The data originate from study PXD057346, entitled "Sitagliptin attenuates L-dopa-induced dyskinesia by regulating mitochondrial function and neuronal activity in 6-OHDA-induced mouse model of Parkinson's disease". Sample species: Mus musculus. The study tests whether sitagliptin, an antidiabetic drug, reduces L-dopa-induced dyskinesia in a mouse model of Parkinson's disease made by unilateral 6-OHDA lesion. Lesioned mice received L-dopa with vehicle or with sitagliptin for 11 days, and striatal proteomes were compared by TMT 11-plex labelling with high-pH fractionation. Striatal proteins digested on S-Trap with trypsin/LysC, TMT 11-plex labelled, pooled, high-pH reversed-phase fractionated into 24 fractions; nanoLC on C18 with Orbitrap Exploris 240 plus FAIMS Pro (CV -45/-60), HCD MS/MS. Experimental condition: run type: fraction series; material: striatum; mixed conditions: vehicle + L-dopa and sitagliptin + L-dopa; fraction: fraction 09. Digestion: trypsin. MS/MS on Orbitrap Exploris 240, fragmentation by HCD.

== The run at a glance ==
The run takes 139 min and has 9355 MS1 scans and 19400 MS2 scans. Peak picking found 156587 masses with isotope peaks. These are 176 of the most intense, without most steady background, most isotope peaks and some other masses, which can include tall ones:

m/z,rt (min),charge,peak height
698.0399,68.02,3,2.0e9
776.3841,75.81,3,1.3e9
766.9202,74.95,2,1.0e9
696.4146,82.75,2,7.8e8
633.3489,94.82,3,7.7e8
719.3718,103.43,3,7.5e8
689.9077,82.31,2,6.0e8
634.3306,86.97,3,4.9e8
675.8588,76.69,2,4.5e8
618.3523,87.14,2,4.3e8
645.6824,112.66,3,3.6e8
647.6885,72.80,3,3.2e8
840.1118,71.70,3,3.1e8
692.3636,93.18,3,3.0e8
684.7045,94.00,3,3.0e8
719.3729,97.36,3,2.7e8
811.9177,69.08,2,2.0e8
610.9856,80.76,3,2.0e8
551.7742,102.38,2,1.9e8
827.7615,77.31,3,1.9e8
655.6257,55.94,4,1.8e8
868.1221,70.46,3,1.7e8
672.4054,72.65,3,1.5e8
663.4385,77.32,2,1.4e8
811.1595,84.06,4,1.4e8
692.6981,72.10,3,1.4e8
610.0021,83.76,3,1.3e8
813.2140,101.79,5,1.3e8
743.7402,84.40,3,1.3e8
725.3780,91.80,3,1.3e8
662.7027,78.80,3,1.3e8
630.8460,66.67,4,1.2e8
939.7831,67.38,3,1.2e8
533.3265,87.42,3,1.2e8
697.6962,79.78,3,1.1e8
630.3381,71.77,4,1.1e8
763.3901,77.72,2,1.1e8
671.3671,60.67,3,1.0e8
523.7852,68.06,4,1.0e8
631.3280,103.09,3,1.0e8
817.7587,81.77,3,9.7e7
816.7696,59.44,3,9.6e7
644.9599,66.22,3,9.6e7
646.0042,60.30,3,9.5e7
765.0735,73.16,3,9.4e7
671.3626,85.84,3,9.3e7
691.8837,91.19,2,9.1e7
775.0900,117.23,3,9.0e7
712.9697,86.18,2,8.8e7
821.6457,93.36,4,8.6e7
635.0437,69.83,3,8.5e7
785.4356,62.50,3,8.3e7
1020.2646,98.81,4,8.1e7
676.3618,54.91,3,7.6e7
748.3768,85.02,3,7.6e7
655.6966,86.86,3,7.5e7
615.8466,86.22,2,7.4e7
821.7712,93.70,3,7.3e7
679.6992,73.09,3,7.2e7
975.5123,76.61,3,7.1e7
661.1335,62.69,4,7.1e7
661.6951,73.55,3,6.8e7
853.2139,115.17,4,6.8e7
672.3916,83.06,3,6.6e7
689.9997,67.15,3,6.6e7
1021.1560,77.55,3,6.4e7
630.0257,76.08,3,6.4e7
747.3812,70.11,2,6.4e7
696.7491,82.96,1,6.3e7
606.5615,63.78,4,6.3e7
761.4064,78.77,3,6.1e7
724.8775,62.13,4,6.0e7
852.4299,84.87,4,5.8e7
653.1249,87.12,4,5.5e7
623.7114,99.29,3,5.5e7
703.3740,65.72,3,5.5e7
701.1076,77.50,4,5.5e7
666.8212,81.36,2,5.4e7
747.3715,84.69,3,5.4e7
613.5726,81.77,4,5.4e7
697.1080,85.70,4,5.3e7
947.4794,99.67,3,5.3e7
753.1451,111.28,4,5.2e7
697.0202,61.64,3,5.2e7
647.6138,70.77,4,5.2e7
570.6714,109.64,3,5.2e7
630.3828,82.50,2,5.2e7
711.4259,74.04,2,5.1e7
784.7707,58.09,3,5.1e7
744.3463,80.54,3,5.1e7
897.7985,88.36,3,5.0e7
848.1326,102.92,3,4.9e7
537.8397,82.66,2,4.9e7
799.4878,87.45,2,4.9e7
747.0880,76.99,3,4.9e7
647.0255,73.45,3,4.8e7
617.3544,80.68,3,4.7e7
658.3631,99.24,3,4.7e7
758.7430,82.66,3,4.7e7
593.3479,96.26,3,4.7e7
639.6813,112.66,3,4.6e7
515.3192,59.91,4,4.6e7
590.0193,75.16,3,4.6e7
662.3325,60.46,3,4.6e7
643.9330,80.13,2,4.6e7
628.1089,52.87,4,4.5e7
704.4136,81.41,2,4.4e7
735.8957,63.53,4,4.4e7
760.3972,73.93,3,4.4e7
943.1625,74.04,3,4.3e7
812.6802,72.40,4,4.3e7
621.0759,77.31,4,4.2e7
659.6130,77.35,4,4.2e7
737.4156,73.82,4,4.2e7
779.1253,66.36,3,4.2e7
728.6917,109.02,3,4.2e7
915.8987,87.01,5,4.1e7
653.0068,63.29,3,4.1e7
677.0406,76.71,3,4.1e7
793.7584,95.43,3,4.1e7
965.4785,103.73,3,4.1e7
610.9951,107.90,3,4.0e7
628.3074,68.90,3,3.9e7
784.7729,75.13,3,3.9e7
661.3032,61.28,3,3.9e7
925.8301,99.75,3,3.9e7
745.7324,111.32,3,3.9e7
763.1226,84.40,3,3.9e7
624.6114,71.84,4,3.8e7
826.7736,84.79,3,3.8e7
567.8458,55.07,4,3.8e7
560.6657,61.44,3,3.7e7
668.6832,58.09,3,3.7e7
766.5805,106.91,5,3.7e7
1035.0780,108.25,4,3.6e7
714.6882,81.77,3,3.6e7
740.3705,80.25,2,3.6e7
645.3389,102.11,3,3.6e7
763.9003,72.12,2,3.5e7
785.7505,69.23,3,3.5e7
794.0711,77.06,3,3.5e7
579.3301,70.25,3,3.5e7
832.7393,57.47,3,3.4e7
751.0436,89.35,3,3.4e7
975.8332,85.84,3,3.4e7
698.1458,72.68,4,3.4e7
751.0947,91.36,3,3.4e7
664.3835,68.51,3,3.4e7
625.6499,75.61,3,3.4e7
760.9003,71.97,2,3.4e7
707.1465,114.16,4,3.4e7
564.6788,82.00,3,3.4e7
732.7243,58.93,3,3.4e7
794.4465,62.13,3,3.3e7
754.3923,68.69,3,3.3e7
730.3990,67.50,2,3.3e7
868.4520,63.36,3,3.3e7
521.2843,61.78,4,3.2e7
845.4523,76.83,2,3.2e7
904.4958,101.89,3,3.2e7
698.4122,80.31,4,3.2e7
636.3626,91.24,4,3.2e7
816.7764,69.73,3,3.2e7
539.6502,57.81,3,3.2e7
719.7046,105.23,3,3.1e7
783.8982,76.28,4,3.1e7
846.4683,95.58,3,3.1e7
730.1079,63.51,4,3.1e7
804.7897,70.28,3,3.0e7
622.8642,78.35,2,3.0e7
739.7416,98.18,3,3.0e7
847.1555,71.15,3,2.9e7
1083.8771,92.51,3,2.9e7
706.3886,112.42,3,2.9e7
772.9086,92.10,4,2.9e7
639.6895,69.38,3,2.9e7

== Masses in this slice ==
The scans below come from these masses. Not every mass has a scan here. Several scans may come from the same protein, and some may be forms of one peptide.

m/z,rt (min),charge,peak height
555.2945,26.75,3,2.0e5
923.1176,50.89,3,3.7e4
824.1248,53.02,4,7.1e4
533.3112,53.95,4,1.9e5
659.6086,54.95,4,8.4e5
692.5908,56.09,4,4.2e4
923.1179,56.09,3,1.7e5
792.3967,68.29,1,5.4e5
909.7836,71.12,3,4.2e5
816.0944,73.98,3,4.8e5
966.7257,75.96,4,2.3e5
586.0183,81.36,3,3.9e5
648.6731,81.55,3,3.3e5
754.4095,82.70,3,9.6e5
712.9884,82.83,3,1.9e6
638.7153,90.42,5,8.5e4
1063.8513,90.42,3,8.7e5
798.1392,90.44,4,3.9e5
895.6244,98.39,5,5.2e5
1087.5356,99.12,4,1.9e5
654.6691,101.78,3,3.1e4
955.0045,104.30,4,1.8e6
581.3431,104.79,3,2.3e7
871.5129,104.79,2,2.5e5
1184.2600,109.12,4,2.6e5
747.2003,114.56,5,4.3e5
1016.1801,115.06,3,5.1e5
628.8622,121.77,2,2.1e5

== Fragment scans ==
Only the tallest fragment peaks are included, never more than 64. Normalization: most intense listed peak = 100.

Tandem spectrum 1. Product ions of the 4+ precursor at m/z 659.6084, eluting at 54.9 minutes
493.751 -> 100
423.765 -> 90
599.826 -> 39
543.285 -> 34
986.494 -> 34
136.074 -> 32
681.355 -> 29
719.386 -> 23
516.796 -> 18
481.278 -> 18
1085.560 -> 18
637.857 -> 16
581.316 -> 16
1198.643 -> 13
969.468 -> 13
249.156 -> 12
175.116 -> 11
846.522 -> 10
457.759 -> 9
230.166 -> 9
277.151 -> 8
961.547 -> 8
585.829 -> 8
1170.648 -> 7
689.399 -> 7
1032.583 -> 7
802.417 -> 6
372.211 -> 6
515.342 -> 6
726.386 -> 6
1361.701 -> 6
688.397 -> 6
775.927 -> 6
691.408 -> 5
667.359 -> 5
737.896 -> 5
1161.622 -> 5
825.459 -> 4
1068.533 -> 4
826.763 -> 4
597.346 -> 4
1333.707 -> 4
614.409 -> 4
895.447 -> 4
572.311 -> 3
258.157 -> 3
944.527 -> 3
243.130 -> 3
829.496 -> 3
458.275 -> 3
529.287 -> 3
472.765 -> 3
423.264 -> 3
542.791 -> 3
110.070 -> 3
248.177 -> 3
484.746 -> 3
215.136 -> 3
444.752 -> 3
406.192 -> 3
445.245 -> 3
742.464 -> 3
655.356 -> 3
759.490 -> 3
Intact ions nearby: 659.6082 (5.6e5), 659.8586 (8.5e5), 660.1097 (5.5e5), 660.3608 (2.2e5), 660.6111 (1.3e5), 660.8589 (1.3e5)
Ranked matches:
- [TMT6plex]-ERVEAGDVIYIEAN[Deamidated]SGAVK[TMT6plex]R - confident
From: RuvB-like 1 (Ruvbl1, P60122)
Ions assigned: y1 175.12, y5 759.49, y6 846.52, y6++ 423.77, y7 961.55, y7++ 481.28, y8 1032.58, y8++ 516.80, y9 1161.62, y9++ 581.32, y10++ 637.86, y11++ 719.39, y12++ 775.93, y13++ 825.46, b2++ 258.16, b4++ 372.21, b7 986.49, b7++ 493.75, b8 1085.56, b8++ 543.29, b9 1198.64, b9++ 599.83, b10 1361.70, b10++ 681.36, b11++ 737.90, b12++ 802.42, b14++ 895.45, y2-NH3 515.34, y3-NH3 614.41, y5-NH3 742.46, y6-NH3 829.50, y7-NH3 944.53, y7-NH3++ 472.77, y9-H2O++ 572.31, b3-NH3 597.35, b4-NH3 726.39, b7-NH3 969.47, b7-H2O++ 484.75, b8-NH3 1068.53, a9 1170.65, a10 1333.71, p-NH3++++ 655.36, IE-CO internal 215.14, IE internal 243.13, IY-CO internal 249.16, IY internal 277.15, YIE internal 406.19, Y immonium 136.07, cleaved tag 230.17

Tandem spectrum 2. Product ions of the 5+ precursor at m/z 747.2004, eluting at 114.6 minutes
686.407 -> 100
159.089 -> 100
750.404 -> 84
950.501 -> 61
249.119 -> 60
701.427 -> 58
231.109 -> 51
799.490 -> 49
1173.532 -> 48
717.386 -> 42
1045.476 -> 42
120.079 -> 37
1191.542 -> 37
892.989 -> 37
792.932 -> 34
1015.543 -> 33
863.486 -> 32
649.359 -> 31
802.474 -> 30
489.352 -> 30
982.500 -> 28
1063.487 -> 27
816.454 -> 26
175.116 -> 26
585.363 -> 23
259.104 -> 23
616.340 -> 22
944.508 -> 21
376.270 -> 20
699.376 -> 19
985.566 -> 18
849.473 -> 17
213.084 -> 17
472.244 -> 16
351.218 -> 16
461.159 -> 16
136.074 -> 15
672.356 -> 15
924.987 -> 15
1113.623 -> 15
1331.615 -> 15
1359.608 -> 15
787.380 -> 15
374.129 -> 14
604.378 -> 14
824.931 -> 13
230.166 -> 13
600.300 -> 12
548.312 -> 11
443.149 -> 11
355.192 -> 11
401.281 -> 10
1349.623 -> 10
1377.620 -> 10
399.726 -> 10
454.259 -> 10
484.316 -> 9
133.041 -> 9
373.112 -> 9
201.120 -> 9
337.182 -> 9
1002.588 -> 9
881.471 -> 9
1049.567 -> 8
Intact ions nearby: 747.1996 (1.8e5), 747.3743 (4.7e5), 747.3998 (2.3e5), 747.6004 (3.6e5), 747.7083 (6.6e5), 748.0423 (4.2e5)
Ranked matches:
- [TMT6plex]-VGTETVQAPGSLVISAYAVC[Carbamidomethyl]PDITATVTPDLK[TMT6plex] - probable
From: Phosphoribosylformylglycinamidine synthase (Pfas, Q5SUR0)
Ions assigned: y1 376.27, y2 489.35, y3 604.38, y4 701.43, y4++ 351.22, y5 802.47, y7 1002.59, b4 616.34, b5 717.39, b6 816.45, b7 944.51, b8 1015.54, y7-NH3 985.57, b5-H2O 699.38, PGSL internal 355.19, C[Carbamidomethyl]PD internal 373.11, PGSLV internal 454.26, C(cam) immonium 133.04, Y immonium 136.07, cleaved tag 230.17

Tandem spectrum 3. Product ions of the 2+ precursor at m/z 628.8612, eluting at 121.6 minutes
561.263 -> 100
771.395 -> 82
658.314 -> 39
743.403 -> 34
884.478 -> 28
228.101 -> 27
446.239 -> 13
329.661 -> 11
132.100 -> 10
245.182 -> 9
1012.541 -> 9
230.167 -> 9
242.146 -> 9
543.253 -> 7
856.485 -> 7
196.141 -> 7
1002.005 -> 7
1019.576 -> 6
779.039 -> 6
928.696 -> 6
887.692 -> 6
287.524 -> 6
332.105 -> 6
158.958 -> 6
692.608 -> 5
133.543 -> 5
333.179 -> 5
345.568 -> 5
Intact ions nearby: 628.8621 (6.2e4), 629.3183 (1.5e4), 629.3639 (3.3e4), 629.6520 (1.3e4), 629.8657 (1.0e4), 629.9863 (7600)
Ranked matches:
- [TMT6plex]-TDDPLLQLL - confident
From: m7GpppX diphosphatase (Dcps, Q9DAR7)
Ions assigned: y1 132.10, y2 245.18, b2 446.24, b3 561.26, b4 658.31, b5 771.40, b6 884.48, b7 1012.54, b3-H2O 543.25, a5 743.40, a6 856.49, LQ internal 242.15, cleaved tag 230.17

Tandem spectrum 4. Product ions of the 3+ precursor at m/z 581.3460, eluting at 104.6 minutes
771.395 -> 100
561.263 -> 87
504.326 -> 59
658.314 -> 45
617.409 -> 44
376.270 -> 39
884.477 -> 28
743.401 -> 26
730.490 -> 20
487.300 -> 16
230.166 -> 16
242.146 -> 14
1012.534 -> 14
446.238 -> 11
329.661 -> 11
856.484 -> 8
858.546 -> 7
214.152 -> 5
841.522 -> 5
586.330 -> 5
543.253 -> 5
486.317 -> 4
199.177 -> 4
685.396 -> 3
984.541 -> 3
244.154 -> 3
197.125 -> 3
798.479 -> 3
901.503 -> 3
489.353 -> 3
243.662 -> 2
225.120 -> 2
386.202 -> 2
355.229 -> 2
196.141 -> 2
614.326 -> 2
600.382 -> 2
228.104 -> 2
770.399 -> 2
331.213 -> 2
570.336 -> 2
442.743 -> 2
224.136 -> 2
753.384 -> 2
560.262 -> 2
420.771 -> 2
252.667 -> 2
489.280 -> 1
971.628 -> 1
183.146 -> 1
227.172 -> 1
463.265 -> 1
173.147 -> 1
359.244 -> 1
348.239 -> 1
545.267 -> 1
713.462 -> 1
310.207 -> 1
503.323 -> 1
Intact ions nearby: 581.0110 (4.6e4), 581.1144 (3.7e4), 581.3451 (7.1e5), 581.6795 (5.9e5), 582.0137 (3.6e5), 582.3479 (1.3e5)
Relative to scan 3, this peptide measures about 485.31 Da heavier. The peaks in common include scan 3's b2, b3, b4, b5, b6 and b7. Moved by the same mass: that scan's y1 to 617.41 (y3 here), y2 to 730.49 (y4 here).
Ranked matches:
- [TMT6plex]-TDDPLLQLLQK[TMT6plex] - confident
From: m7GpppX diphosphatase (Dcps, Q9DAR7)
Ions assigned: y1 376.27, y2 504.33, y2++ 252.67, y3 617.41, y4 730.49, y5 858.55, y6 971.63, y6++ 486.32, b1 331.21, b2 446.24, b3 561.26, b4 658.31, b5 771.40, b6 884.48, b7 1012.53, y1-NH3 359.24, y2-NH3 487.30, y2-NH3++ 244.15, y3-NH3 600.38, y4-NH3 713.46, y5-NH3 841.52, b3-H2O 543.25, b5-H2O 753.38, a5 743.40, a6 856.48, a7 984.54, LL-CO internal 199.18, LQ-CO internal 214.15, LL internal 227.17, LQ internal 242.15, LLQ internal 355.23, cleaved tag 230.17

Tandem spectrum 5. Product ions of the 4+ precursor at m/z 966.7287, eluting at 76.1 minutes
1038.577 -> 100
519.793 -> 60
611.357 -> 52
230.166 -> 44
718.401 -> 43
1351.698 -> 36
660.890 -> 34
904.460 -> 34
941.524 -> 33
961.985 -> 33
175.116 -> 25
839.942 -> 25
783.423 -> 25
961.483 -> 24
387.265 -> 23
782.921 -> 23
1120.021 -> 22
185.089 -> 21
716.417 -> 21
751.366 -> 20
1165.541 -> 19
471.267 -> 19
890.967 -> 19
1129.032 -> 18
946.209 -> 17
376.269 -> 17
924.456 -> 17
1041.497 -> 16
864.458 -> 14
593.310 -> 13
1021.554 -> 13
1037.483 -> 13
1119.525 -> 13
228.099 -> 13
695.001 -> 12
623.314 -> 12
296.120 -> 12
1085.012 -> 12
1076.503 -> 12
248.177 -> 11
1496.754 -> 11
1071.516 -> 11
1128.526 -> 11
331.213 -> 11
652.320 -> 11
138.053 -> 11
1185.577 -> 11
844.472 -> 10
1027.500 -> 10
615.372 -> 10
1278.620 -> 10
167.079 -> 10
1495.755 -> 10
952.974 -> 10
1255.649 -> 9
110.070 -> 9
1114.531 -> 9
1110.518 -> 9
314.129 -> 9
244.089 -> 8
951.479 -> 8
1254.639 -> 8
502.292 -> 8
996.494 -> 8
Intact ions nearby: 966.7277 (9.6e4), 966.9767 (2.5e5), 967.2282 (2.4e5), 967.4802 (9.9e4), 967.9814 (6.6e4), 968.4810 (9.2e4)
Ranked matches:
- [TMT6plex]-TYEQIK[TMT6plex]VDENENC[Carbamidomethyl]SSLGSPSEPPQTLDLVR - confident
From: Regulation of nuclear pre-mRNA domain-containing protein 1A (Rprd1a, Q8VDS4)
Ions assigned: y1 175.12, y3 387.27, y4 502.29, y5 615.37, y6 716.42, y7 844.47, y8 941.52, y8++ 471.27, y9 1038.58, y9++ 519.79, y11 1254.64, y12 1351.70, y14 1495.76, b1 331.21, b3 623.31, b4 751.37, b5 864.46, b6++ 611.36, b7++ 660.89, b8++ 718.40, b9++ 782.92, b10++ 839.94, b11++ 904.46, b12++ 961.48, b13++ 1041.50, b14++ 1085.01, b15++ 1128.53, y9-NH3 1021.55, b12-NH3++ 952.97, b14-NH3++ 1076.50, b15-H2O++ 1119.53, b15-NH3++ 1120.02, SP-H2O internal 167.08, SP internal 185.09, EN internal 244.09, PSE-H2O internal 296.12, PSE internal 314.13, PPQTLD internal 652.32, cleaved tag 230.17, b9++ 13C 783.42, b12++ 13C 961.99, b15++ 13C 1129.03, y11 13C 1255.65, y14 13C 1496.75

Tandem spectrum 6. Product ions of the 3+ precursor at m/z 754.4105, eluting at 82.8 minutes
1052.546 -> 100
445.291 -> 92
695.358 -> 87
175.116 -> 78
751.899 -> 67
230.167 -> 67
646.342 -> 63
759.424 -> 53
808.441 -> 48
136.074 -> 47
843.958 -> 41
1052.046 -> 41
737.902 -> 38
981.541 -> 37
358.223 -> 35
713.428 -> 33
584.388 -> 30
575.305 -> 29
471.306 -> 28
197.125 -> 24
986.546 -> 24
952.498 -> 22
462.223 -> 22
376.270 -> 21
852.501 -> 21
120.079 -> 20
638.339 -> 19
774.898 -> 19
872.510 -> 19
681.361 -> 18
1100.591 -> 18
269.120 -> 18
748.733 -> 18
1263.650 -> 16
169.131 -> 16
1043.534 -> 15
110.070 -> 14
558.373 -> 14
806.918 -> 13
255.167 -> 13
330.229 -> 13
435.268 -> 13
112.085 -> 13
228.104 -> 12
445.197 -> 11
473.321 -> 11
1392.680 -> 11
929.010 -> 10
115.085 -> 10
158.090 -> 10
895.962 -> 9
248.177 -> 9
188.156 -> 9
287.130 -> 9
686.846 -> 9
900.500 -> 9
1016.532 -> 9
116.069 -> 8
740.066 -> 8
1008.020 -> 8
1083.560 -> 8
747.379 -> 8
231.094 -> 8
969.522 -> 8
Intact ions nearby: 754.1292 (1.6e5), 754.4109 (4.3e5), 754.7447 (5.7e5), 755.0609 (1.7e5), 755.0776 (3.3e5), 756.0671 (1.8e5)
Ranked matches:
- [TMT6plex]-QILEREYNNLLALGTER - confident
From: Liprin-alpha-2 (Ppfia2, Q8BSS9)
Ions assigned: y1 175.12, y4 462.22, y5 575.31, y6 646.34, y7 759.42, y8 872.51, y9 986.55, y10 1100.59, y11 1263.65, y12 1392.68, y13++ 774.90, y15++ 895.96, y16++ 952.50, b1 358.22, b2 471.31, b3 584.39, b4 713.43, b5++ 435.27, b8++ 638.34, b9++ 695.36, b10++ 751.90, b11++ 808.44, b12++ 843.96, b13++ 900.50, b14++ 929.01, y1-NH3 158.09, y2-NH3 287.13, y4-NH3 445.20, y9-NH3 969.52, y10-NH3 1083.56, b5-NH3 852.50, b6-NH3 981.54, b9-NH3++ 686.85, a1 330.23, p-NH3+++ 748.73, TE internal 231.09, R-NH3 immonium 112.09, Y immonium 136.07, cleaved tag 230.17

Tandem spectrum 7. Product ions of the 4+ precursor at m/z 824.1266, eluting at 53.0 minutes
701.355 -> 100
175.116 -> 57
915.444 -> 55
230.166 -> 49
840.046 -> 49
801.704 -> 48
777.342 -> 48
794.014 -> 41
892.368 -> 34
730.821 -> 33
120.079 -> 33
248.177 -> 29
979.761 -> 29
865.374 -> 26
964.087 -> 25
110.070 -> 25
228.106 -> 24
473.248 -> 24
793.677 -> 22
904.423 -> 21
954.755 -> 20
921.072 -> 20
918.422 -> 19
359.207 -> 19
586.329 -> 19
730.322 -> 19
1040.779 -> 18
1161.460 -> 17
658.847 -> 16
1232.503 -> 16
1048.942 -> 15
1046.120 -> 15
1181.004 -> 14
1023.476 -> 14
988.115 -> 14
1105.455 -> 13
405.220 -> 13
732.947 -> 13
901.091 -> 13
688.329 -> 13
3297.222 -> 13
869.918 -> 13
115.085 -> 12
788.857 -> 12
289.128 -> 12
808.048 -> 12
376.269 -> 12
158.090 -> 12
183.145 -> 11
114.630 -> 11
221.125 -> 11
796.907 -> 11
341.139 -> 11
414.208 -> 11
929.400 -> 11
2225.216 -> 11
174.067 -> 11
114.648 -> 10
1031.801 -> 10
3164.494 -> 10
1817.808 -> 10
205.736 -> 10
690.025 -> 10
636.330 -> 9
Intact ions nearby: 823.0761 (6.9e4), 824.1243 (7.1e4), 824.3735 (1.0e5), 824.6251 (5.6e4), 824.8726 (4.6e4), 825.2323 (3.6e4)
Ranked matches:
- [TMT6plex]-EGGIDVDTFQEREEARAGPDDNEEVMR - probable
From: General transcription factor IIE subunit 1 (Gtf2e1, Q9D0D5)
Ions assigned: y1 175.12, y3 405.22, y6 777.34, y7 892.37, y10 1161.46, y11 1232.50, y13++ 730.32, y20+++ 793.68, b1 359.21, b3 473.25, b4 586.33, b5 701.36, b7 915.44, y1-NH3 158.09, y2-NH3 289.13, y20-H2O++ 1181.00, b14-NH3 1817.81, AGPD internal 341.14, F immonium 120.08, cleaved tag 230.17, y13++ 13C 730.82, y20+++ 13C 794.01

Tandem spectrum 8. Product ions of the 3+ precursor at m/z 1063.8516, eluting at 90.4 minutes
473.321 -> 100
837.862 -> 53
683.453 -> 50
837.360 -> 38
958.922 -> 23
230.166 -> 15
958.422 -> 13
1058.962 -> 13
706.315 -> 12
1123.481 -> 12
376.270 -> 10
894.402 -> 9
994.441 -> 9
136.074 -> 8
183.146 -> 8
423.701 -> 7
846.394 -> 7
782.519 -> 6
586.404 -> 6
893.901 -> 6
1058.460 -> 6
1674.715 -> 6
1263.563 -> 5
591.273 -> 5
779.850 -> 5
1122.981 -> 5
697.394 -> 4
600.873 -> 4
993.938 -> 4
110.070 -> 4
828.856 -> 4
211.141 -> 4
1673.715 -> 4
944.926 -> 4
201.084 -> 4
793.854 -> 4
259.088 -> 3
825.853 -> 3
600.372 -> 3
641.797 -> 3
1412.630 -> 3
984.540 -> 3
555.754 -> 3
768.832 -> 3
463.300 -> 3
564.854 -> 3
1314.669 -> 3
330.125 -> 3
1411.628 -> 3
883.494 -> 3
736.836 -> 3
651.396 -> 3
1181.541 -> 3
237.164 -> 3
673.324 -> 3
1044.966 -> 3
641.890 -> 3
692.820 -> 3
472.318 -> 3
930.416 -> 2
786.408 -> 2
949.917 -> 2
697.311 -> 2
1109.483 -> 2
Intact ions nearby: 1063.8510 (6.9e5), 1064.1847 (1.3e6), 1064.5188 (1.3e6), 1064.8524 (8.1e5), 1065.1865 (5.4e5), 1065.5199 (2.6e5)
Ranked matches:
- [TMT6plex]-QGRC[Carbamidomethyl]DTYATEFDLEAEEYVPLPK[TMT6plex] - confident
From: RuvB-like 1 (Ruvbl1, P60122)
Ions assigned: y1 376.27, y2 473.32, y2++ 237.16, y3 586.40, y4 683.45, y5 782.52, b5 846.39, b5++ 423.70, b7++ 555.75, b8 1181.54, b8++ 591.27, b9++ 641.80, b10 1411.63, b10++ 706.32, b11++ 779.85, b12 1673.72, b12++ 837.36, b13++ 893.90, b14++ 958.42, b15++ 993.94, b16++ 1058.46, b17++ 1122.98, b6-NH3 930.42, b10-H2O++ 697.31, b14-NH3++ 949.92, PL-CO internal 183.15, EA internal 201.08, PL internal 211.14, EE internal 259.09, EAE internal 330.13, Y immonium 136.07, cleaved tag 230.17, b12++ 13C 837.86, b13++ 13C 894.40, b14++ 13C 958.92, b15++ 13C 994.44, b16++ 13C 1058.96, b17++ 13C 1123.48, b10 13C 1412.63, b12 13C 1674.72

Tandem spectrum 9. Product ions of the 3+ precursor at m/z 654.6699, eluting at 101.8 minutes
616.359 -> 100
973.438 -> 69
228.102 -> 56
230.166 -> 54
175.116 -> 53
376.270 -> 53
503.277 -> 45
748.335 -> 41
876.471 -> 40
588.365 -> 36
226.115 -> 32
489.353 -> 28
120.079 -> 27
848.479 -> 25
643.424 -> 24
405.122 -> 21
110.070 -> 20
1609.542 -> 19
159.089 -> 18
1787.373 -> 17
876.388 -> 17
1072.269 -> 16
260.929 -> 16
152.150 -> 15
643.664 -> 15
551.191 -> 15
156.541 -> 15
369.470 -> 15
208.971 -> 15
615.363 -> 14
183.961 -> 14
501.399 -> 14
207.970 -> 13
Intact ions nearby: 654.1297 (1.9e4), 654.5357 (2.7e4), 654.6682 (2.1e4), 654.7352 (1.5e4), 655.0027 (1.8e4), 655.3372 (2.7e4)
Ranked matches:
- [TMT6plex]-LC[Carbamidomethyl]LPYIPQLTDEDR - probable
From: Protein EFR3 homolog B (Efr3b, Q6ZQ18)
Ions assigned: y1 175.12, y6 748.34, y7 876.39, y8 973.44, b2 503.28, b3 616.36, b5 876.47, a3 588.37, a5 848.48, cleaved tag 230.17

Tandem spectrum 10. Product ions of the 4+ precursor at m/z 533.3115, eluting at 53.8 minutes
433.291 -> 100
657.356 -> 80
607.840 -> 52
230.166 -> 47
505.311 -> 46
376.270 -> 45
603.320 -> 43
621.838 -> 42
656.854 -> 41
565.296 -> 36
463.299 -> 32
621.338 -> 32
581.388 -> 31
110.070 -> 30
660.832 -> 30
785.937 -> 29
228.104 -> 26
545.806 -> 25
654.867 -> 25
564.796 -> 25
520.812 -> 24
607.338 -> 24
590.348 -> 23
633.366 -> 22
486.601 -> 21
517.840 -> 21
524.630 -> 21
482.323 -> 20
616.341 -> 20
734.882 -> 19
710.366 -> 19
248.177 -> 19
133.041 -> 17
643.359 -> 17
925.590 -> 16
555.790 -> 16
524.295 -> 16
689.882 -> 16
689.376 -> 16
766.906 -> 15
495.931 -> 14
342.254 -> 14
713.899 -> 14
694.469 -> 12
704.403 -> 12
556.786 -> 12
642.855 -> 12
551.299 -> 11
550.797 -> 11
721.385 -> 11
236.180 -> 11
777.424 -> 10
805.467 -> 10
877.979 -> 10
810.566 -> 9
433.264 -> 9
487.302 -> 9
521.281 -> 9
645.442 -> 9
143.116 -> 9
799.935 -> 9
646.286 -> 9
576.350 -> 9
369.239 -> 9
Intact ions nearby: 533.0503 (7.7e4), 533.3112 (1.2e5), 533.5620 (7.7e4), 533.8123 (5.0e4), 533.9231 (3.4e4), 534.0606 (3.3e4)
Ranked matches:
- [TMT6plex]-RIVLVDDREC[Carbamidomethyl]LVGK[TMT6plex] - confident
From: Phosphoribosylformylglycinamidine synthase (Pfas, Q5SUR0)
Ions assigned: y1 376.27, y2 433.29, y4 645.44, y5 805.47, y7++ 545.81, y8++ 603.32, y9++ 660.83, y10++ 710.37, y11++ 766.91, b5 810.57, b6 925.59, b6++ 463.30, b7++ 520.81, b10+++ 495.93, b11++ 799.94, b13++ 877.98, b2-NH3 482.32, b3-NH3 581.39, b4-NH3 694.47, b8-NH3++ 590.35, b9-NH3++ 654.87, b10-NH3++ 734.88, C(cam) immonium 133.04, cleaved tag 230.17

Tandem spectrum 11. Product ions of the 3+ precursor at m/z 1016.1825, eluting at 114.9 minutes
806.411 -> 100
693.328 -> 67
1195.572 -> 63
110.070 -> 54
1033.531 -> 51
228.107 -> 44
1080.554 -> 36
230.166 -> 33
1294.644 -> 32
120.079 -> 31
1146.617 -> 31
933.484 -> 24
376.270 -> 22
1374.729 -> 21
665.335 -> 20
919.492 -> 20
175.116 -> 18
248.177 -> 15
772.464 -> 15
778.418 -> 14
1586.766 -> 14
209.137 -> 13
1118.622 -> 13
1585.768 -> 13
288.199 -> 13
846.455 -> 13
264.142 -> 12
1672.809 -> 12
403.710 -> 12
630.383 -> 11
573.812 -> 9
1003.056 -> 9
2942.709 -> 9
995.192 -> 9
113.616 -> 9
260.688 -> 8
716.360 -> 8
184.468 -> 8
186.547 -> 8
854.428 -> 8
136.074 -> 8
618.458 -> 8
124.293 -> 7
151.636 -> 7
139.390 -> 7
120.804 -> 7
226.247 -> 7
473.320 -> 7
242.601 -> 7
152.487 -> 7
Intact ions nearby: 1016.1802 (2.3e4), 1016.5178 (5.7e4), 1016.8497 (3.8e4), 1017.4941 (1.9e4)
Ranked matches:
- [TMT6plex]-DGSGFLINLIDSPGHVDFSSEVTAALR - confident
From: Elongation factor 2 (Eef2, P58252)
Ions assigned: y1 175.12, y2 288.20, y6 630.38, y8 846.46, y9 933.48, y10 1080.55, y11 1195.57, y12 1294.64, y13++ 716.36, y15 1585.77, y16 1672.81, b5 693.33, b6 806.41, b7 919.49, b8 1033.53, b9 1146.62, b11 1374.73, a5 665.34, a6 778.42, a9 1118.62, H immonium 110.07, F immonium 120.08, cleaved tag 230.17, y15 13C 1586.77

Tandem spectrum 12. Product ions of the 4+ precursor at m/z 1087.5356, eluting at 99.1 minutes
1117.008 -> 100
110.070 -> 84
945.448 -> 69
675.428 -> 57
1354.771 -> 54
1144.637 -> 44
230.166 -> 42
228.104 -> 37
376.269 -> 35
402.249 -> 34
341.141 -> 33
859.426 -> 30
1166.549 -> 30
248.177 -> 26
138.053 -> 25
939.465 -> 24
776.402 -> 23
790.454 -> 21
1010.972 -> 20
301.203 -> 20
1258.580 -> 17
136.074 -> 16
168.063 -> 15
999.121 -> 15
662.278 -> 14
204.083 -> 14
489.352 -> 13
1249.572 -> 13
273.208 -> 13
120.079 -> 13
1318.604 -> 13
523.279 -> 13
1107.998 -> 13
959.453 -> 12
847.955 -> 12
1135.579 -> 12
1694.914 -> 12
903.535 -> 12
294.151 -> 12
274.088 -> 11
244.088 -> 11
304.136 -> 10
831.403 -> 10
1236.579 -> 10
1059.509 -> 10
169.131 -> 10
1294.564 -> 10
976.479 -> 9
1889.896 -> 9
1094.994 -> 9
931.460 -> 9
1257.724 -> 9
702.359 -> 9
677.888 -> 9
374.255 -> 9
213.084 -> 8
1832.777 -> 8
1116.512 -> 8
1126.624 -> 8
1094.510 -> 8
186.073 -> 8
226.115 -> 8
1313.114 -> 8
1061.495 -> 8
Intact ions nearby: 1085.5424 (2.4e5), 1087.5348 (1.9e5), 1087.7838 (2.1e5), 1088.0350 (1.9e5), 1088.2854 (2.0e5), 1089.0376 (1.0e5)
Ranked matches:
- [TMT6plex]-ATPYNYPVPVRDDGN[Deamidated]MPDVPSHPQDPLGPSLDWLK[TMT6plex] - confident
From: NADH dehydrogenase [ubiquinone] 1 alpha subcomplex subunit 3 (Ndufa3, Q9CQ91)
Ions assigned: y1 376.27, y2 489.35, y3 675.43, y4 790.45, y5 903.54, y8 1144.64, y9 1257.72, y10 1354.77, y10++ 677.89, y13 1694.91, y13++ 847.96, b1 301.20, b2 402.25, b5 776.40, b6 939.47, b8 1135.58, b13++ 859.43, b15 1889.90, b15++ 945.45, b16++ 1010.97, b18++ 1117.01, b19++ 1166.55, b21++ 1258.58, y8-H2O 1126.62, b18-H2O++ 1108.00, b21-H2O++ 1249.57, b22-NH3++ 1318.60, a1 273.21, a2 374.26, PD internal 213.08, PQ internal 226.12, QD internal 244.09, PQD internal 341.14, PSHPQD internal 662.28, H immonium 110.07, Y immonium 136.07, cleaved tag 230.17

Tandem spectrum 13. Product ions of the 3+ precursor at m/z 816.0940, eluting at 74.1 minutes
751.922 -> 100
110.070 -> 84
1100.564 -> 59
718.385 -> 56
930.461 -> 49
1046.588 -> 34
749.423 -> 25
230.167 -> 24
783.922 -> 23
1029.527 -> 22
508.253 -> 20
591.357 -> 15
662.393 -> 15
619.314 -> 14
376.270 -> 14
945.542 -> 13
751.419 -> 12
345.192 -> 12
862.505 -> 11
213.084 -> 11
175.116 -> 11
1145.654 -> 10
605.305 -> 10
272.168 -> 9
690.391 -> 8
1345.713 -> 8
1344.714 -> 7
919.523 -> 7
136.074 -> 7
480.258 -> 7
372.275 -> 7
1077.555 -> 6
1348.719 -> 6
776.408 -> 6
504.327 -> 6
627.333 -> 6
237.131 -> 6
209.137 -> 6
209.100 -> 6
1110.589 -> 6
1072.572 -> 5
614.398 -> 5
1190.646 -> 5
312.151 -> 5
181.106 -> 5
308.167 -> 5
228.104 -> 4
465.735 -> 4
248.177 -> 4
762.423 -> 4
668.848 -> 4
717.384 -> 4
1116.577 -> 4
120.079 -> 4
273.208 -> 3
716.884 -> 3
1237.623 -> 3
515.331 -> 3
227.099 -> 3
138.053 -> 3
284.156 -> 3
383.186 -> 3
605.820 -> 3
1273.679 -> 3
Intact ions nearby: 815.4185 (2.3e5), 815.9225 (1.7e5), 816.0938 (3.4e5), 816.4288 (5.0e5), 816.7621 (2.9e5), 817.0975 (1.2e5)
Ranked matches:
- [TMT6plex]-DYPLPDVAHVTM[Oxidation]LSASQK[TMT6plex] - confident
From: Cytochrome c oxidase subunit 4 isoform 1, mitochondrial (Cox4i1, P19783)
Ions assigned: y1 376.27, y2 504.33, y3 591.36, y4 662.39, y5 749.42, y6 862.51, y8 1110.59, b1 345.19, b2 508.25, b3 605.31, b4 718.39, b6 930.46, b7 1029.53, b8 1100.56, b9 1237.62, b9++ 619.31, b10++ 668.85, y7-CH4SO 945.54, y8-CH4SO 1046.59, y9-CH4SO 1145.65, a2 480.26, a4 690.39, a8 1072.57, AH-CO internal 181.11, AH internal 209.10, HV-CO internal 209.14, PD internal 213.08, HV internal 237.13, VAH internal 308.17, PDV internal 312.15, PDVA internal 383.19, H immonium 110.07, Y immonium 136.07, cleaved tag 230.17

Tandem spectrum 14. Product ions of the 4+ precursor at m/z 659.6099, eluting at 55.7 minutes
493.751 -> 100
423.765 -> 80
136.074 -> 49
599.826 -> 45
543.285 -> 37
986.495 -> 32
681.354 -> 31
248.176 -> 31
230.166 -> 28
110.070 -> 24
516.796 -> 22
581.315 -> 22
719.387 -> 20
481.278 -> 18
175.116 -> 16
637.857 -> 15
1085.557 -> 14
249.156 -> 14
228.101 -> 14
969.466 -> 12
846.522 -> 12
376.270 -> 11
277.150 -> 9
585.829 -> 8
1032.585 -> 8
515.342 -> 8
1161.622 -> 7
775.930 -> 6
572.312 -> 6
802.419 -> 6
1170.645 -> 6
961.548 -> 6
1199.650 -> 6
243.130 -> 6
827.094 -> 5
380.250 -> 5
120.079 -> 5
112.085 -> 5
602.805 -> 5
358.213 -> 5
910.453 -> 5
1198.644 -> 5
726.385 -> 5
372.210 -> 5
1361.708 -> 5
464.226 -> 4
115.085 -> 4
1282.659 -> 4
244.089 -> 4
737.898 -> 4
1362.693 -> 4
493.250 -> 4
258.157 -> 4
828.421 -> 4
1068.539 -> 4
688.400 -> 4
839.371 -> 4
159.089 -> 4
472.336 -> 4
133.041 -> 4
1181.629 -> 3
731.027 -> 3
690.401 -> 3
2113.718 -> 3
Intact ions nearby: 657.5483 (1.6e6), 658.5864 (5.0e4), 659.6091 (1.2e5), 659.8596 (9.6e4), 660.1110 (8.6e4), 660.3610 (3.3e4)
Same precursor as scan 1. Recurring here: that scan's y7++, y8, y8++, y9, y9++, y10++, y11++ and y12++.
Ranked matches:
- [TMT6plex]-ERVEAGDVIYIEAN[Deamidated]SGAVK[TMT6plex]R - confident
From: RuvB-like 1 (Ruvbl1, P60122)
Ions assigned: y1 175.12, y5++ 380.25, y6 846.52, y6++ 423.77, y7 961.55, y7++ 481.28, y8 1032.59, y8++ 516.80, y9 1161.62, y9++ 581.32, y10++ 637.86, y11++ 719.39, y12++ 775.93, b2++ 258.16, b4++ 372.21, b7 986.50, b7++ 493.75, b8 1085.56, b8++ 543.29, b9 1198.64, b9++ 599.83, b10 1361.71, b10++ 681.35, b11++ 737.90, b12++ 802.42, y2-NH3 515.34, y9-H2O++ 572.31, b4-NH3 726.39, b7-NH3 969.47, b8-NH3 1068.54, b9-NH3 1181.63, a9 1170.65, IE internal 243.13, AGD internal 244.09, IY-CO internal 249.16, IY internal 277.15, R-NH3 immonium 112.09, Y immonium 136.07, cleaved tag 230.17, b9 13C 1199.65

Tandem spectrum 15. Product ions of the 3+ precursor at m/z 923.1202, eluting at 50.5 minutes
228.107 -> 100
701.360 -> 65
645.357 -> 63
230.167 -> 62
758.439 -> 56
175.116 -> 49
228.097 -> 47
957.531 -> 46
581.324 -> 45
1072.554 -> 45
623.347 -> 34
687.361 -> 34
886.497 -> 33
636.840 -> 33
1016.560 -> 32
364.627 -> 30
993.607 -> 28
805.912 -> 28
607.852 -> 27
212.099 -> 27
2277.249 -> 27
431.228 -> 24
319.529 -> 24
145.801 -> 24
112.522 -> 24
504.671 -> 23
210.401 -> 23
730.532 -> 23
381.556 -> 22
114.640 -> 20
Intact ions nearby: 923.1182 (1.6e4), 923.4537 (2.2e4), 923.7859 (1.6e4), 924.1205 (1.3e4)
Ranked matches:
- [TMT6plex]-ERVMVATQQEM[Oxidation]M[Oxidation]DAQLTLQQR - confident
From: NADH dehydrogenase [ubiquinone] 1 beta subcomplex subunit 7 (Ndufb7, Q9CR61)
Ions assigned: y1 175.12, y3 431.23, y5 645.36, y6 758.44, y7 886.50, y8 957.53, y9 1072.55, b7 1016.56, b9++ 636.84, b10++ 701.36, cleaved tag 230.17

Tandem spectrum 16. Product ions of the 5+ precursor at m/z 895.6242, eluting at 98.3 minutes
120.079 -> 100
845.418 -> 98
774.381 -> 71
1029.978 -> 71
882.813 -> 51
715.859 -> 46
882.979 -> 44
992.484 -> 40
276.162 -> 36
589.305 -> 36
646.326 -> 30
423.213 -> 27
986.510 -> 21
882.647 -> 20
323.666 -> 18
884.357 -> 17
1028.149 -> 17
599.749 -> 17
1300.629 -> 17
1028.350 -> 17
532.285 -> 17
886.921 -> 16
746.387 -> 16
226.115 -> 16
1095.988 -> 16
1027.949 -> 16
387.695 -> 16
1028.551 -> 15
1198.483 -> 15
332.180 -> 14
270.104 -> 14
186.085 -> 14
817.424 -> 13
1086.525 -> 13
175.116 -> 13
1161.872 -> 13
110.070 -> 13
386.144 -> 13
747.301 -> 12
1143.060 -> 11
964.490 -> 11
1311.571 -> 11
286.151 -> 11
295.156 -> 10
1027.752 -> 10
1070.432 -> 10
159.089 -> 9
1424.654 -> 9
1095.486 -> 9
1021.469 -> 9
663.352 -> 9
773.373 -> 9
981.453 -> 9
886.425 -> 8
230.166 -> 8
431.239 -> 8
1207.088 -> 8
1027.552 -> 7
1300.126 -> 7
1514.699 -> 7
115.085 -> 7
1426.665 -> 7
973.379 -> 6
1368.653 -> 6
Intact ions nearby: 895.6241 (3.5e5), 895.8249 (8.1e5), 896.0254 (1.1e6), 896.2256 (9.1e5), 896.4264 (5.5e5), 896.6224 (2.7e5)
Ranked matches:
- [TMT6plex]-SNTGGQAFPQC[Carbamidomethyl]VFDHWQILPGDPFDNSSRPSQVVAETR - confident
From: Elongation factor 2 (Eef2, P58252)
Ions assigned: y1 175.12, y2 276.16, y9 986.51, y13++ 715.86, y14++ 773.37, y18++ 981.45, y19++ 1029.98, y20++ 1086.53, y21++ 1143.06, y22++ 1207.09, y23++ 1300.13, y24++ 1368.65, b2 431.24, b3 532.29, b4 589.31, b5 646.33, b6 774.38, b7 845.42, b8 992.48, b17++ 1095.49, y16-H2O++ 886.43, y16-NH3++ 886.92, y19-NH3++ 1021.47, a6 746.39, a7 817.42, a8 964.49, GQ internal 186.09, PQ internal 226.12, PGD internal 270.10, PQC[Carbamidomethyl] internal 386.14, PQC[Carbamidomethyl]VFD internal 747.30, H immonium 110.07, F immonium 120.08, W immonium 159.09, cleaved tag 230.17, b17++ 13C 1095.99, y23++ 13C 1300.63

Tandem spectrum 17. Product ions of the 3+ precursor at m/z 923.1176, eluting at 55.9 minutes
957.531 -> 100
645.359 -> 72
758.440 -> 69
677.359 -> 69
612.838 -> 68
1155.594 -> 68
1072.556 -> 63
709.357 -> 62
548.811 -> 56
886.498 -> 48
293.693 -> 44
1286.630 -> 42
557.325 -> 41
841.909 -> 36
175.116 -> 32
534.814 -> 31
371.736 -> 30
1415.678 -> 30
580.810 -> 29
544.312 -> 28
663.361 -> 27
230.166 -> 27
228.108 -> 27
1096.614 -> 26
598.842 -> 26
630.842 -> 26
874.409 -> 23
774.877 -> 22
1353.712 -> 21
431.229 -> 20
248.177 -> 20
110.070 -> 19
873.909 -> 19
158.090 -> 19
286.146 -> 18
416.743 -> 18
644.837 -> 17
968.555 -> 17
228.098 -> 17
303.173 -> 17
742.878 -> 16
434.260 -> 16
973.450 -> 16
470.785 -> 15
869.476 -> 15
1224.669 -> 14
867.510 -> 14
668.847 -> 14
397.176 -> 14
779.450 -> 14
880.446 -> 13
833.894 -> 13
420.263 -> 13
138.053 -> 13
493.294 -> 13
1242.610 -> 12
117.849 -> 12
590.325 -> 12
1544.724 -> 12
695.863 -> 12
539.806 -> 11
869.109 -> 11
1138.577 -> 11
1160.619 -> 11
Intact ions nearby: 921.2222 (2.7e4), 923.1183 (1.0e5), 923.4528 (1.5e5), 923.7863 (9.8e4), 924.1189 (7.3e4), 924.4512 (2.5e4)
Same precursor as scan 15, but 5 min later. A modification may sit on another residue here, which would move the fragments between the two sites. The peaks in common include scan 15's y1, y3, y5, y6, y7, y8 and y9.
Ranked matches:
- [TMT6plex]-ERVM[Oxidation]VATQQEMM[Oxidation]DAQLTLQQR - probable
- [TMT6plex]-ERVM[Oxidation]VATQQEM[Oxidation]MDAQLTLQQR - unlikely
From: NADH dehydrogenase [ubiquinone] 1 beta subcomplex subunit 7 (Ndufb7, Q9CR61)
Ions assigned (best match): y1 175.12, y2 303.17, y3 431.23, y4 544.31, y5 645.36, y6 758.44, y7 886.50, y8 957.53, y9 1072.56, b8 1160.62, b8++ 580.81, b9++ 644.84, b10++ 709.36, b11++ 774.88, y1-NH3 158.09, y2-NH3 286.15, y7-NH3 869.48, y10-CH4SO 1155.59, y11-CH4SO 1286.63, y12-CH4SO 1415.68, b6-CH4SO 867.51, b7-CH4SO 968.56, b8-CH4SO 1096.61, b9-CH4SO 1224.67, b10-CH4SO 1353.71, cleaved tag 230.17

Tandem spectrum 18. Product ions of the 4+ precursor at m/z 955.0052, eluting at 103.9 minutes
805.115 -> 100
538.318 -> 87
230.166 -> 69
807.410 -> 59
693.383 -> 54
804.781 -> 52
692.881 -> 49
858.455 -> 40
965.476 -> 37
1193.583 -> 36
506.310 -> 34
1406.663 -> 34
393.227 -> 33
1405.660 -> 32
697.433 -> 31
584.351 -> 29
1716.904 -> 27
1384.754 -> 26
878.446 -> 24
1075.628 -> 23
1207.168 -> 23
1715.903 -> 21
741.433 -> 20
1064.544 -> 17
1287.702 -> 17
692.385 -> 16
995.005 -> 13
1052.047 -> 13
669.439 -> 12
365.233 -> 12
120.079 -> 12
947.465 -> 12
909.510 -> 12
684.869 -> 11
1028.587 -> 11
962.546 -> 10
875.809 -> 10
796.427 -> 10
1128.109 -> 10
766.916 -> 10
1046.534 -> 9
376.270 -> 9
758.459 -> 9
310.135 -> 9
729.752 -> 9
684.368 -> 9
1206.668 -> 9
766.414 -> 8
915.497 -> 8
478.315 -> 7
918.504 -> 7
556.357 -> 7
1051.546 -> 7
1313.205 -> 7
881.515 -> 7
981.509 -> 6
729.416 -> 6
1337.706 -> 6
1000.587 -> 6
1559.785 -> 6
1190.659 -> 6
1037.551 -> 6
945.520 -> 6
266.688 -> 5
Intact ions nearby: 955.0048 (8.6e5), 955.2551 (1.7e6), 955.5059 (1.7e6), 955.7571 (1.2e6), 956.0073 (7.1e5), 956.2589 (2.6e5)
Ranked matches:
- [TMT6plex]-YLWDASVEPDPEK[TMT6plex]IPSFPPDLGFPERK[TMT6plex] - confident
From: NADH dehydrogenase [ubiquinone] 1 beta subcomplex subunit 7 (Ndufb7, Q9CR61)
Ions assigned: y1 376.27, y2++ 266.69, y4 758.46, y6 962.55, y7 1075.63, y7++ 538.32, y8 1190.66, y9 1287.70, y10 1384.75, y10++ 692.88, y11++ 766.41, y13 1715.90, y13++ 858.46, y15+++ 729.42, y17++ 1206.67, y17+++ 804.78, b1 393.23, b2 506.31, b3 692.39, b4 807.41, b5 878.45, b6 965.48, b7 1064.54, b8 1193.58, b10 1405.66, b13++ 995.01, b14++ 1051.55, y4-NH3 741.43, y6-NH3 945.52, y10-NH3++ 684.37, b6-H2O 947.47, b7-H2O 1046.53, a1 365.23, a2 478.32, PDP internal 310.14, PEK[TMT6plex] internal 584.35, PEK[TMT6plex]I internal 697.43, PDPEK[TMT6plex] internal 796.43, PEK[TMT6plex]IPS internal 881.52, PDPEK[TMT6plex]I internal 909.51, F immonium 120.08, cleaved tag 230.17, y10-NH3++ 13C 684.87, y10++ 13C 693.38, y15+++ 13C 729.75, y11++ 13C 766.92, y17+++ 13C 805.12, b14++ 13C 1052.05, y17++ 13C 1207.17, b10 13C 1406.66, y13 13C 1716.90

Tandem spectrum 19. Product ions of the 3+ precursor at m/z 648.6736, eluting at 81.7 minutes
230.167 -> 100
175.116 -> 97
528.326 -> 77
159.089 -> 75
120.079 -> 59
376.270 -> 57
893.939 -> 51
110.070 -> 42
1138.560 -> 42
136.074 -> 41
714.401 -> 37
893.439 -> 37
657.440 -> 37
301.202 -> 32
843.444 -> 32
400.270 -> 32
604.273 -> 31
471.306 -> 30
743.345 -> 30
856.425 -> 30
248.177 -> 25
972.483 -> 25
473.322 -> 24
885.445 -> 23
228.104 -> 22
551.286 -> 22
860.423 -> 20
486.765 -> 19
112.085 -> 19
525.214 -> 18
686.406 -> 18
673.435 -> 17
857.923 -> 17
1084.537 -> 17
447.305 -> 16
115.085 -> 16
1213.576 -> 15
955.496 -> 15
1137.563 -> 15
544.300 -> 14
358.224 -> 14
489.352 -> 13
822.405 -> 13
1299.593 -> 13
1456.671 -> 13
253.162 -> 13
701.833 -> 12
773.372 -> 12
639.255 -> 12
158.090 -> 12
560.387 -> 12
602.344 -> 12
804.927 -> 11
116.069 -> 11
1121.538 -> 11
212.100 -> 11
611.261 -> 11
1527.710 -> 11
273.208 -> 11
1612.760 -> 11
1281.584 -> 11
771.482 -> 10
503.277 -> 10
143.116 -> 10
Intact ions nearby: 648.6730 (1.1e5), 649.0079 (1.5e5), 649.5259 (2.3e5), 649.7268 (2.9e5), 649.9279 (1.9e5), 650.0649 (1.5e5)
Ranked matches:
- [TMT6plex]-AVAGWEEVLRWQDR - confident
From: ATP-dependent RNA helicase DHX30 (Dhx30, Q99PU8)
Ions assigned: y1 175.12, y4 604.27, y7++ 486.77, y8++ 551.29, y13++ 822.41, b1 301.20, b2 400.27, b3 471.31, b4 528.33, b5 714.40, b6 843.44, b7 972.48, b13++ 885.45, y1-NH3 158.09, y5-NH3 743.35, y6-NH3 856.43, y7-NH3 955.50, y8-NH3 1084.54, y9-NH3 1213.58, y11-NH3 1456.67, y12-NH3 1527.71, a1 273.21, a5 686.41, R-NH3 immonium 112.09, W immonium 159.09, cleaved tag 230.17

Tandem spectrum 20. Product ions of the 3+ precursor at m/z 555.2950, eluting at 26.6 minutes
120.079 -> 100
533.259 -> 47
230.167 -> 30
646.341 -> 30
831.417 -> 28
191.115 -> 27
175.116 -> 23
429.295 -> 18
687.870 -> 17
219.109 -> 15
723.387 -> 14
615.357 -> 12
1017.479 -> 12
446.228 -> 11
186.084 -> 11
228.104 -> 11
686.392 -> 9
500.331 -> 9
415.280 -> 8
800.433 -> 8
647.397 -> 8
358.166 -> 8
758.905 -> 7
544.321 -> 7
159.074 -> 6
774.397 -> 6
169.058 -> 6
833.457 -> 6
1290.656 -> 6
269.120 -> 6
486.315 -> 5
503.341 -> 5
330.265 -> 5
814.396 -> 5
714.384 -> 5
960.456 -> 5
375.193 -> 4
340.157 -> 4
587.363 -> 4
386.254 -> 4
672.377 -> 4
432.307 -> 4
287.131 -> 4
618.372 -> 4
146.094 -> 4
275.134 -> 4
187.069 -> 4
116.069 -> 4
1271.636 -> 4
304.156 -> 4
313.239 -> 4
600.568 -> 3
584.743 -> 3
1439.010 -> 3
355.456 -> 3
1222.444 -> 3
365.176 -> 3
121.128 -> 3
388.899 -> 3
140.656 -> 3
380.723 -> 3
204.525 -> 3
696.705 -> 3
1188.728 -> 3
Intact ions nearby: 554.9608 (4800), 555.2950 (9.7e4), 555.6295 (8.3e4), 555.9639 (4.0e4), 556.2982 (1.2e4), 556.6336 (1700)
Ranked matches:
- FAAK[TMT6plex]GEGQLSAAER - confident
From: Elongation factor 2 (Eef2, P58252)
Ions assigned: y1 175.12, y2 304.16, y3 375.19, y4 446.23, y5 533.26, y6 646.34, y7 774.40, y8 831.42, y9 960.46, y10 1017.48, y11++ 687.87, y12++ 723.39, y13++ 758.91, b2 219.11, b4 647.40, b6 833.46, y2-NH3 287.13, y3-NH3 358.17, y8-NH3 814.40, y12-H2O++ 714.38, a2 191.12, SA internal 159.07, GE-H2O internal 169.06, GQ internal 186.08, GE internal 187.07, K[TMT6plex]G internal 415.28, AK[TMT6plex] internal 429.30, AK[TMT6plex]G internal 486.32, AAK[TMT6plex] internal 500.33, K[TMT6plex]GE internal 544.32, AK[TMT6plex]GE internal 615.36, F immonium 120.08, cleaved tag 230.17

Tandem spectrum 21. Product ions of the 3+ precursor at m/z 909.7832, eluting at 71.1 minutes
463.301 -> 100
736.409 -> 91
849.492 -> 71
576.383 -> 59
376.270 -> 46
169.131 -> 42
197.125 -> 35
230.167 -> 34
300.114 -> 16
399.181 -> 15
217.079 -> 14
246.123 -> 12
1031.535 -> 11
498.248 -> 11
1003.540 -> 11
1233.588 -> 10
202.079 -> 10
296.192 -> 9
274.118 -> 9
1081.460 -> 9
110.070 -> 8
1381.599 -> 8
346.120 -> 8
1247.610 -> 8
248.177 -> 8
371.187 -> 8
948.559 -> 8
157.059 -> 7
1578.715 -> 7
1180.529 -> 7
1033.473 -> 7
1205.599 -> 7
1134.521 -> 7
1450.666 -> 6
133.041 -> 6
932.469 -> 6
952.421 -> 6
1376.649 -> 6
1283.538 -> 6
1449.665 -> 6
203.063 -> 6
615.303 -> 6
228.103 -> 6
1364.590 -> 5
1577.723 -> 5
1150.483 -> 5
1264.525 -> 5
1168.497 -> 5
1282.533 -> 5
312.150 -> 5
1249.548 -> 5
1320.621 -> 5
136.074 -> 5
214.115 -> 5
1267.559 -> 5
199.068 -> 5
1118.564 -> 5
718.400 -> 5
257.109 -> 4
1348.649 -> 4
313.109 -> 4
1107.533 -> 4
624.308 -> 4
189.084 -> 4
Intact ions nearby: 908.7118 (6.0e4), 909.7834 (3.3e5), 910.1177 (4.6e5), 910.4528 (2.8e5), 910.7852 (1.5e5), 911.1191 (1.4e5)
Ranked matches:
- SDPVVSYRETVSEESNVLC[Carbamidomethyl]LSK[TMT6plex] - confident
From: Elongation factor 2 (Eef2, P58252)
Ions assigned: y1 376.27, y2 463.30, y3 576.38, y4 736.41, y5 849.49, y6 948.56, b2 203.06, b3 300.11, b4 399.18, b5 498.25, b9 1033.47, b10 1134.52, b11 1233.59, b12 1320.62, b13 1449.67, b14 1578.72, y4-H2O 718.40, y19-H2O++ 1205.60, a4 371.19, PV-CO internal 169.13, SE-CO internal 189.08, PV internal 197.13, SE-H2O internal 199.07, SN internal 202.08, NV internal 214.12, SE internal 217.08, LC[Carbamidomethyl]-CO internal 246.12, LC[Carbamidomethyl] internal 274.12, PVV internal 296.19, DPV internal 312.15, SEE internal 346.12, C(cam) immonium 133.04, Y immonium 136.07, cleaved tag 230.17, b13 13C 1450.67

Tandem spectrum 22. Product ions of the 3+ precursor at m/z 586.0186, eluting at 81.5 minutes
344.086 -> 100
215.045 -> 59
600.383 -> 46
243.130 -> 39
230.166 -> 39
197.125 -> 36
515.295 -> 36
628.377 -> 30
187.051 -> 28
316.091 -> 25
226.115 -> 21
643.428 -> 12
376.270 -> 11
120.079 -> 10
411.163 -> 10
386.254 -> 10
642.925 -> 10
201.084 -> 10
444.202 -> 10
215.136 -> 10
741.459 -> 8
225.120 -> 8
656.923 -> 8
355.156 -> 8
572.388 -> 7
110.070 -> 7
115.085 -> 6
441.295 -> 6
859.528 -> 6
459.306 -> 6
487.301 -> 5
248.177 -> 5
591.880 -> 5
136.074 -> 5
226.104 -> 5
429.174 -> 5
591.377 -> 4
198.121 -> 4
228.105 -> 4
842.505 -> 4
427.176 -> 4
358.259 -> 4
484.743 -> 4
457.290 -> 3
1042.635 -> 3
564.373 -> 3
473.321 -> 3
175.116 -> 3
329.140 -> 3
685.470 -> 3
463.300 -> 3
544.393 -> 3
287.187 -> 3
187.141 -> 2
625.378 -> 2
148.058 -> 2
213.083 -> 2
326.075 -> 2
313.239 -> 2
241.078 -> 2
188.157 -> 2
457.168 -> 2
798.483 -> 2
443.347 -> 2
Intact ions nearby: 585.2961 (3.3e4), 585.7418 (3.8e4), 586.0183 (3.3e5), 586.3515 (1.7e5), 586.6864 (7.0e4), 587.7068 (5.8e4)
Ranked matches:
- [TMT6plex]-GVEILTK[TMT6plex]LPQEA - confident
From: Methionine aminopeptidase 1D, mitochondrial (Metap1d, Q9CPW9)
Ions assigned: y4 444.20, b1 287.19, b2 386.25, b3 515.30, b4 628.38, b5 741.46, b6 842.51, b7++ 600.38, b8++ 656.92, y2-H2O 201.08, y3-H2O 329.14, y4-NH3 427.18, b7-H2O++ 591.38, a2 358.26, a3 487.30, PQE internal 355.16, LTK[TMT6plex] internal 572.39, ILTK[TMT6plex] internal 685.47, cleaved tag 230.17, b7-H2O++ 13C 591.88

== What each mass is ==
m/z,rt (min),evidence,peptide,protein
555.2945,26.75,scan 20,FAAK[TMT6plex]GEGQLSAAER,Eef2
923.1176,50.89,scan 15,[TMT6plex]-ERVMVATQQEM[Oxidation]M[Oxidation]DAQLTLQQR,Ndufb7
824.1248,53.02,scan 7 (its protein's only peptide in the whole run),[TMT6plex]-EGGIDVDTFQEREEARAGPDDNEEVMR,Gtf2e1 (rests on one peptide)
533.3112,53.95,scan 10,[TMT6plex]-RIVLVDDREC[Carbamidomethyl]LVGK[TMT6plex],Pfas
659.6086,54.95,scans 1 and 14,[TMT6plex]-ERVEAGDVIYIEAN[Deamidated]SGAVK[TMT6plex]R,Ruvbl1
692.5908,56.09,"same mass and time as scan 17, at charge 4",[TMT6plex]-ERVM[Oxidation]VATQQEMM[Oxidation]DAQLTLQQR (site uncertain),Ndufb7
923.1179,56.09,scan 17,[TMT6plex]-ERVM[Oxidation]VATQQEMM[Oxidation]DAQLTLQQR (site uncertain),Ndufb7
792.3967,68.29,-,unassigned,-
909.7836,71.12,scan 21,SDPVVSYRETVSEESNVLC[Carbamidomethyl]LSK[TMT6plex],Eef2
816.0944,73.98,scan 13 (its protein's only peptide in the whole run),[TMT6plex]-DYPLPDVAHVTM[Oxidation]LSASQK[TMT6plex],Cox4i1 (rests on one peptide)
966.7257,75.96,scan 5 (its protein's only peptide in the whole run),[TMT6plex]-TYEQIK[TMT6plex]VDENENC[Carbamidomethyl]SSLGSPSEPPQTLDLVR,Rprd1a (rests on one peptide)
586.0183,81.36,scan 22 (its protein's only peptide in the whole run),[TMT6plex]-GVEILTK[TMT6plex]LPQEA,Metap1d (rests on one peptide)
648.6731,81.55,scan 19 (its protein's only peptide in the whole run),[TMT6plex]-AVAGWEEVLRWQDR,Dhx30 (rests on one peptide)
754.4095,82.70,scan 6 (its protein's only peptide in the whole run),[TMT6plex]-QILEREYNNLLALGTER,Ppfia2 (rests on one peptide)
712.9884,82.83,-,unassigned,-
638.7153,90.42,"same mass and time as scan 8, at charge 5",[TMT6plex]-QGRC[Carbamidomethyl]DTYATEFDLEAEEYVPLPK[TMT6plex],Ruvbl1
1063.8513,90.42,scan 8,[TMT6plex]-QGRC[Carbamidomethyl]DTYATEFDLEAEEYVPLPK[TMT6plex],Ruvbl1
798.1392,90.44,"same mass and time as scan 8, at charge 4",[TMT6plex]-QGRC[Carbamidomethyl]DTYATEFDLEAEEYVPLPK[TMT6plex],Ruvbl1
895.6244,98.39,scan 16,[TMT6plex]-SNTGGQAFPQC[Carbamidomethyl]VFDHWQILPGDPFDNSSRPSQVVAETR,Eef2
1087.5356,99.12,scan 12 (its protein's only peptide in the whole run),[TMT6plex]-ATPYNYPVPVRDDGN[Deamidated]MPDVPSHPQDPLGPSLDWLK[TMT6plex],Ndufa3 (rests on one peptide)
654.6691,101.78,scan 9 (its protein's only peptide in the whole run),[TMT6plex]-LC[Carbamidomethyl]LPYIPQLTDEDR,Efr3b (rests on one peptide)
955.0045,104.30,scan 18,[TMT6plex]-YLWDASVEPDPEK[TMT6plex]IPSFPPDLGFPERK[TMT6plex],Ndufb7
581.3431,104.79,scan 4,[TMT6plex]-TDDPLLQLLQK[TMT6plex],Dcps
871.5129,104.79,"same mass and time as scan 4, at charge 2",[TMT6plex]-TDDPLLQLLQK[TMT6plex],Dcps
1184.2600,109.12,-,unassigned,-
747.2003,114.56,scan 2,[TMT6plex]-VGTETVQAPGSLVISAYAVC[Carbamidomethyl]PDITATVTPDLK[TMT6plex],Pfas
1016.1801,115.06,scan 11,[TMT6plex]-DGSGFLINLIDSPGHVDFSSEVTAALR,Eef2
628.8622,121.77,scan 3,[TMT6plex]-TDDPLLQLL,Dcps

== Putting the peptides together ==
- Scans 1, 8 and 14: 2 peptides of RuvB-like 1 (Ruvbl1, P60122). These scans cover residues 183-225 of its 456 residues.
- Scans 2 and 10: 2 peptides of Phosphoribosylformylglycinamidine synthase (Pfas, Q5SUR0). These scans cover residues 597-610 and 811-842 of its 1337 residues.
- Scans 3 and 4: 2 peptides of m7GpppX diphosphatase (Dcps, Q9DAR7). These scans cover residues 322-332 of its 338 residues.
- Scans 11, 16, 20 and 21: 4 peptides of Elongation factor 2 (Eef2, P58252). These scans cover residues 94-120, 236-249, 573-594 and 802-839 of its 858 residues.
- Scans 15, 17 and 18: 2 peptides of NADH dehydrogenase [ubiquinone] 1 beta subcomplex subunit 7 (Ndufb7, Q9CR61). These scans cover residues 9-56 of its 137 residues.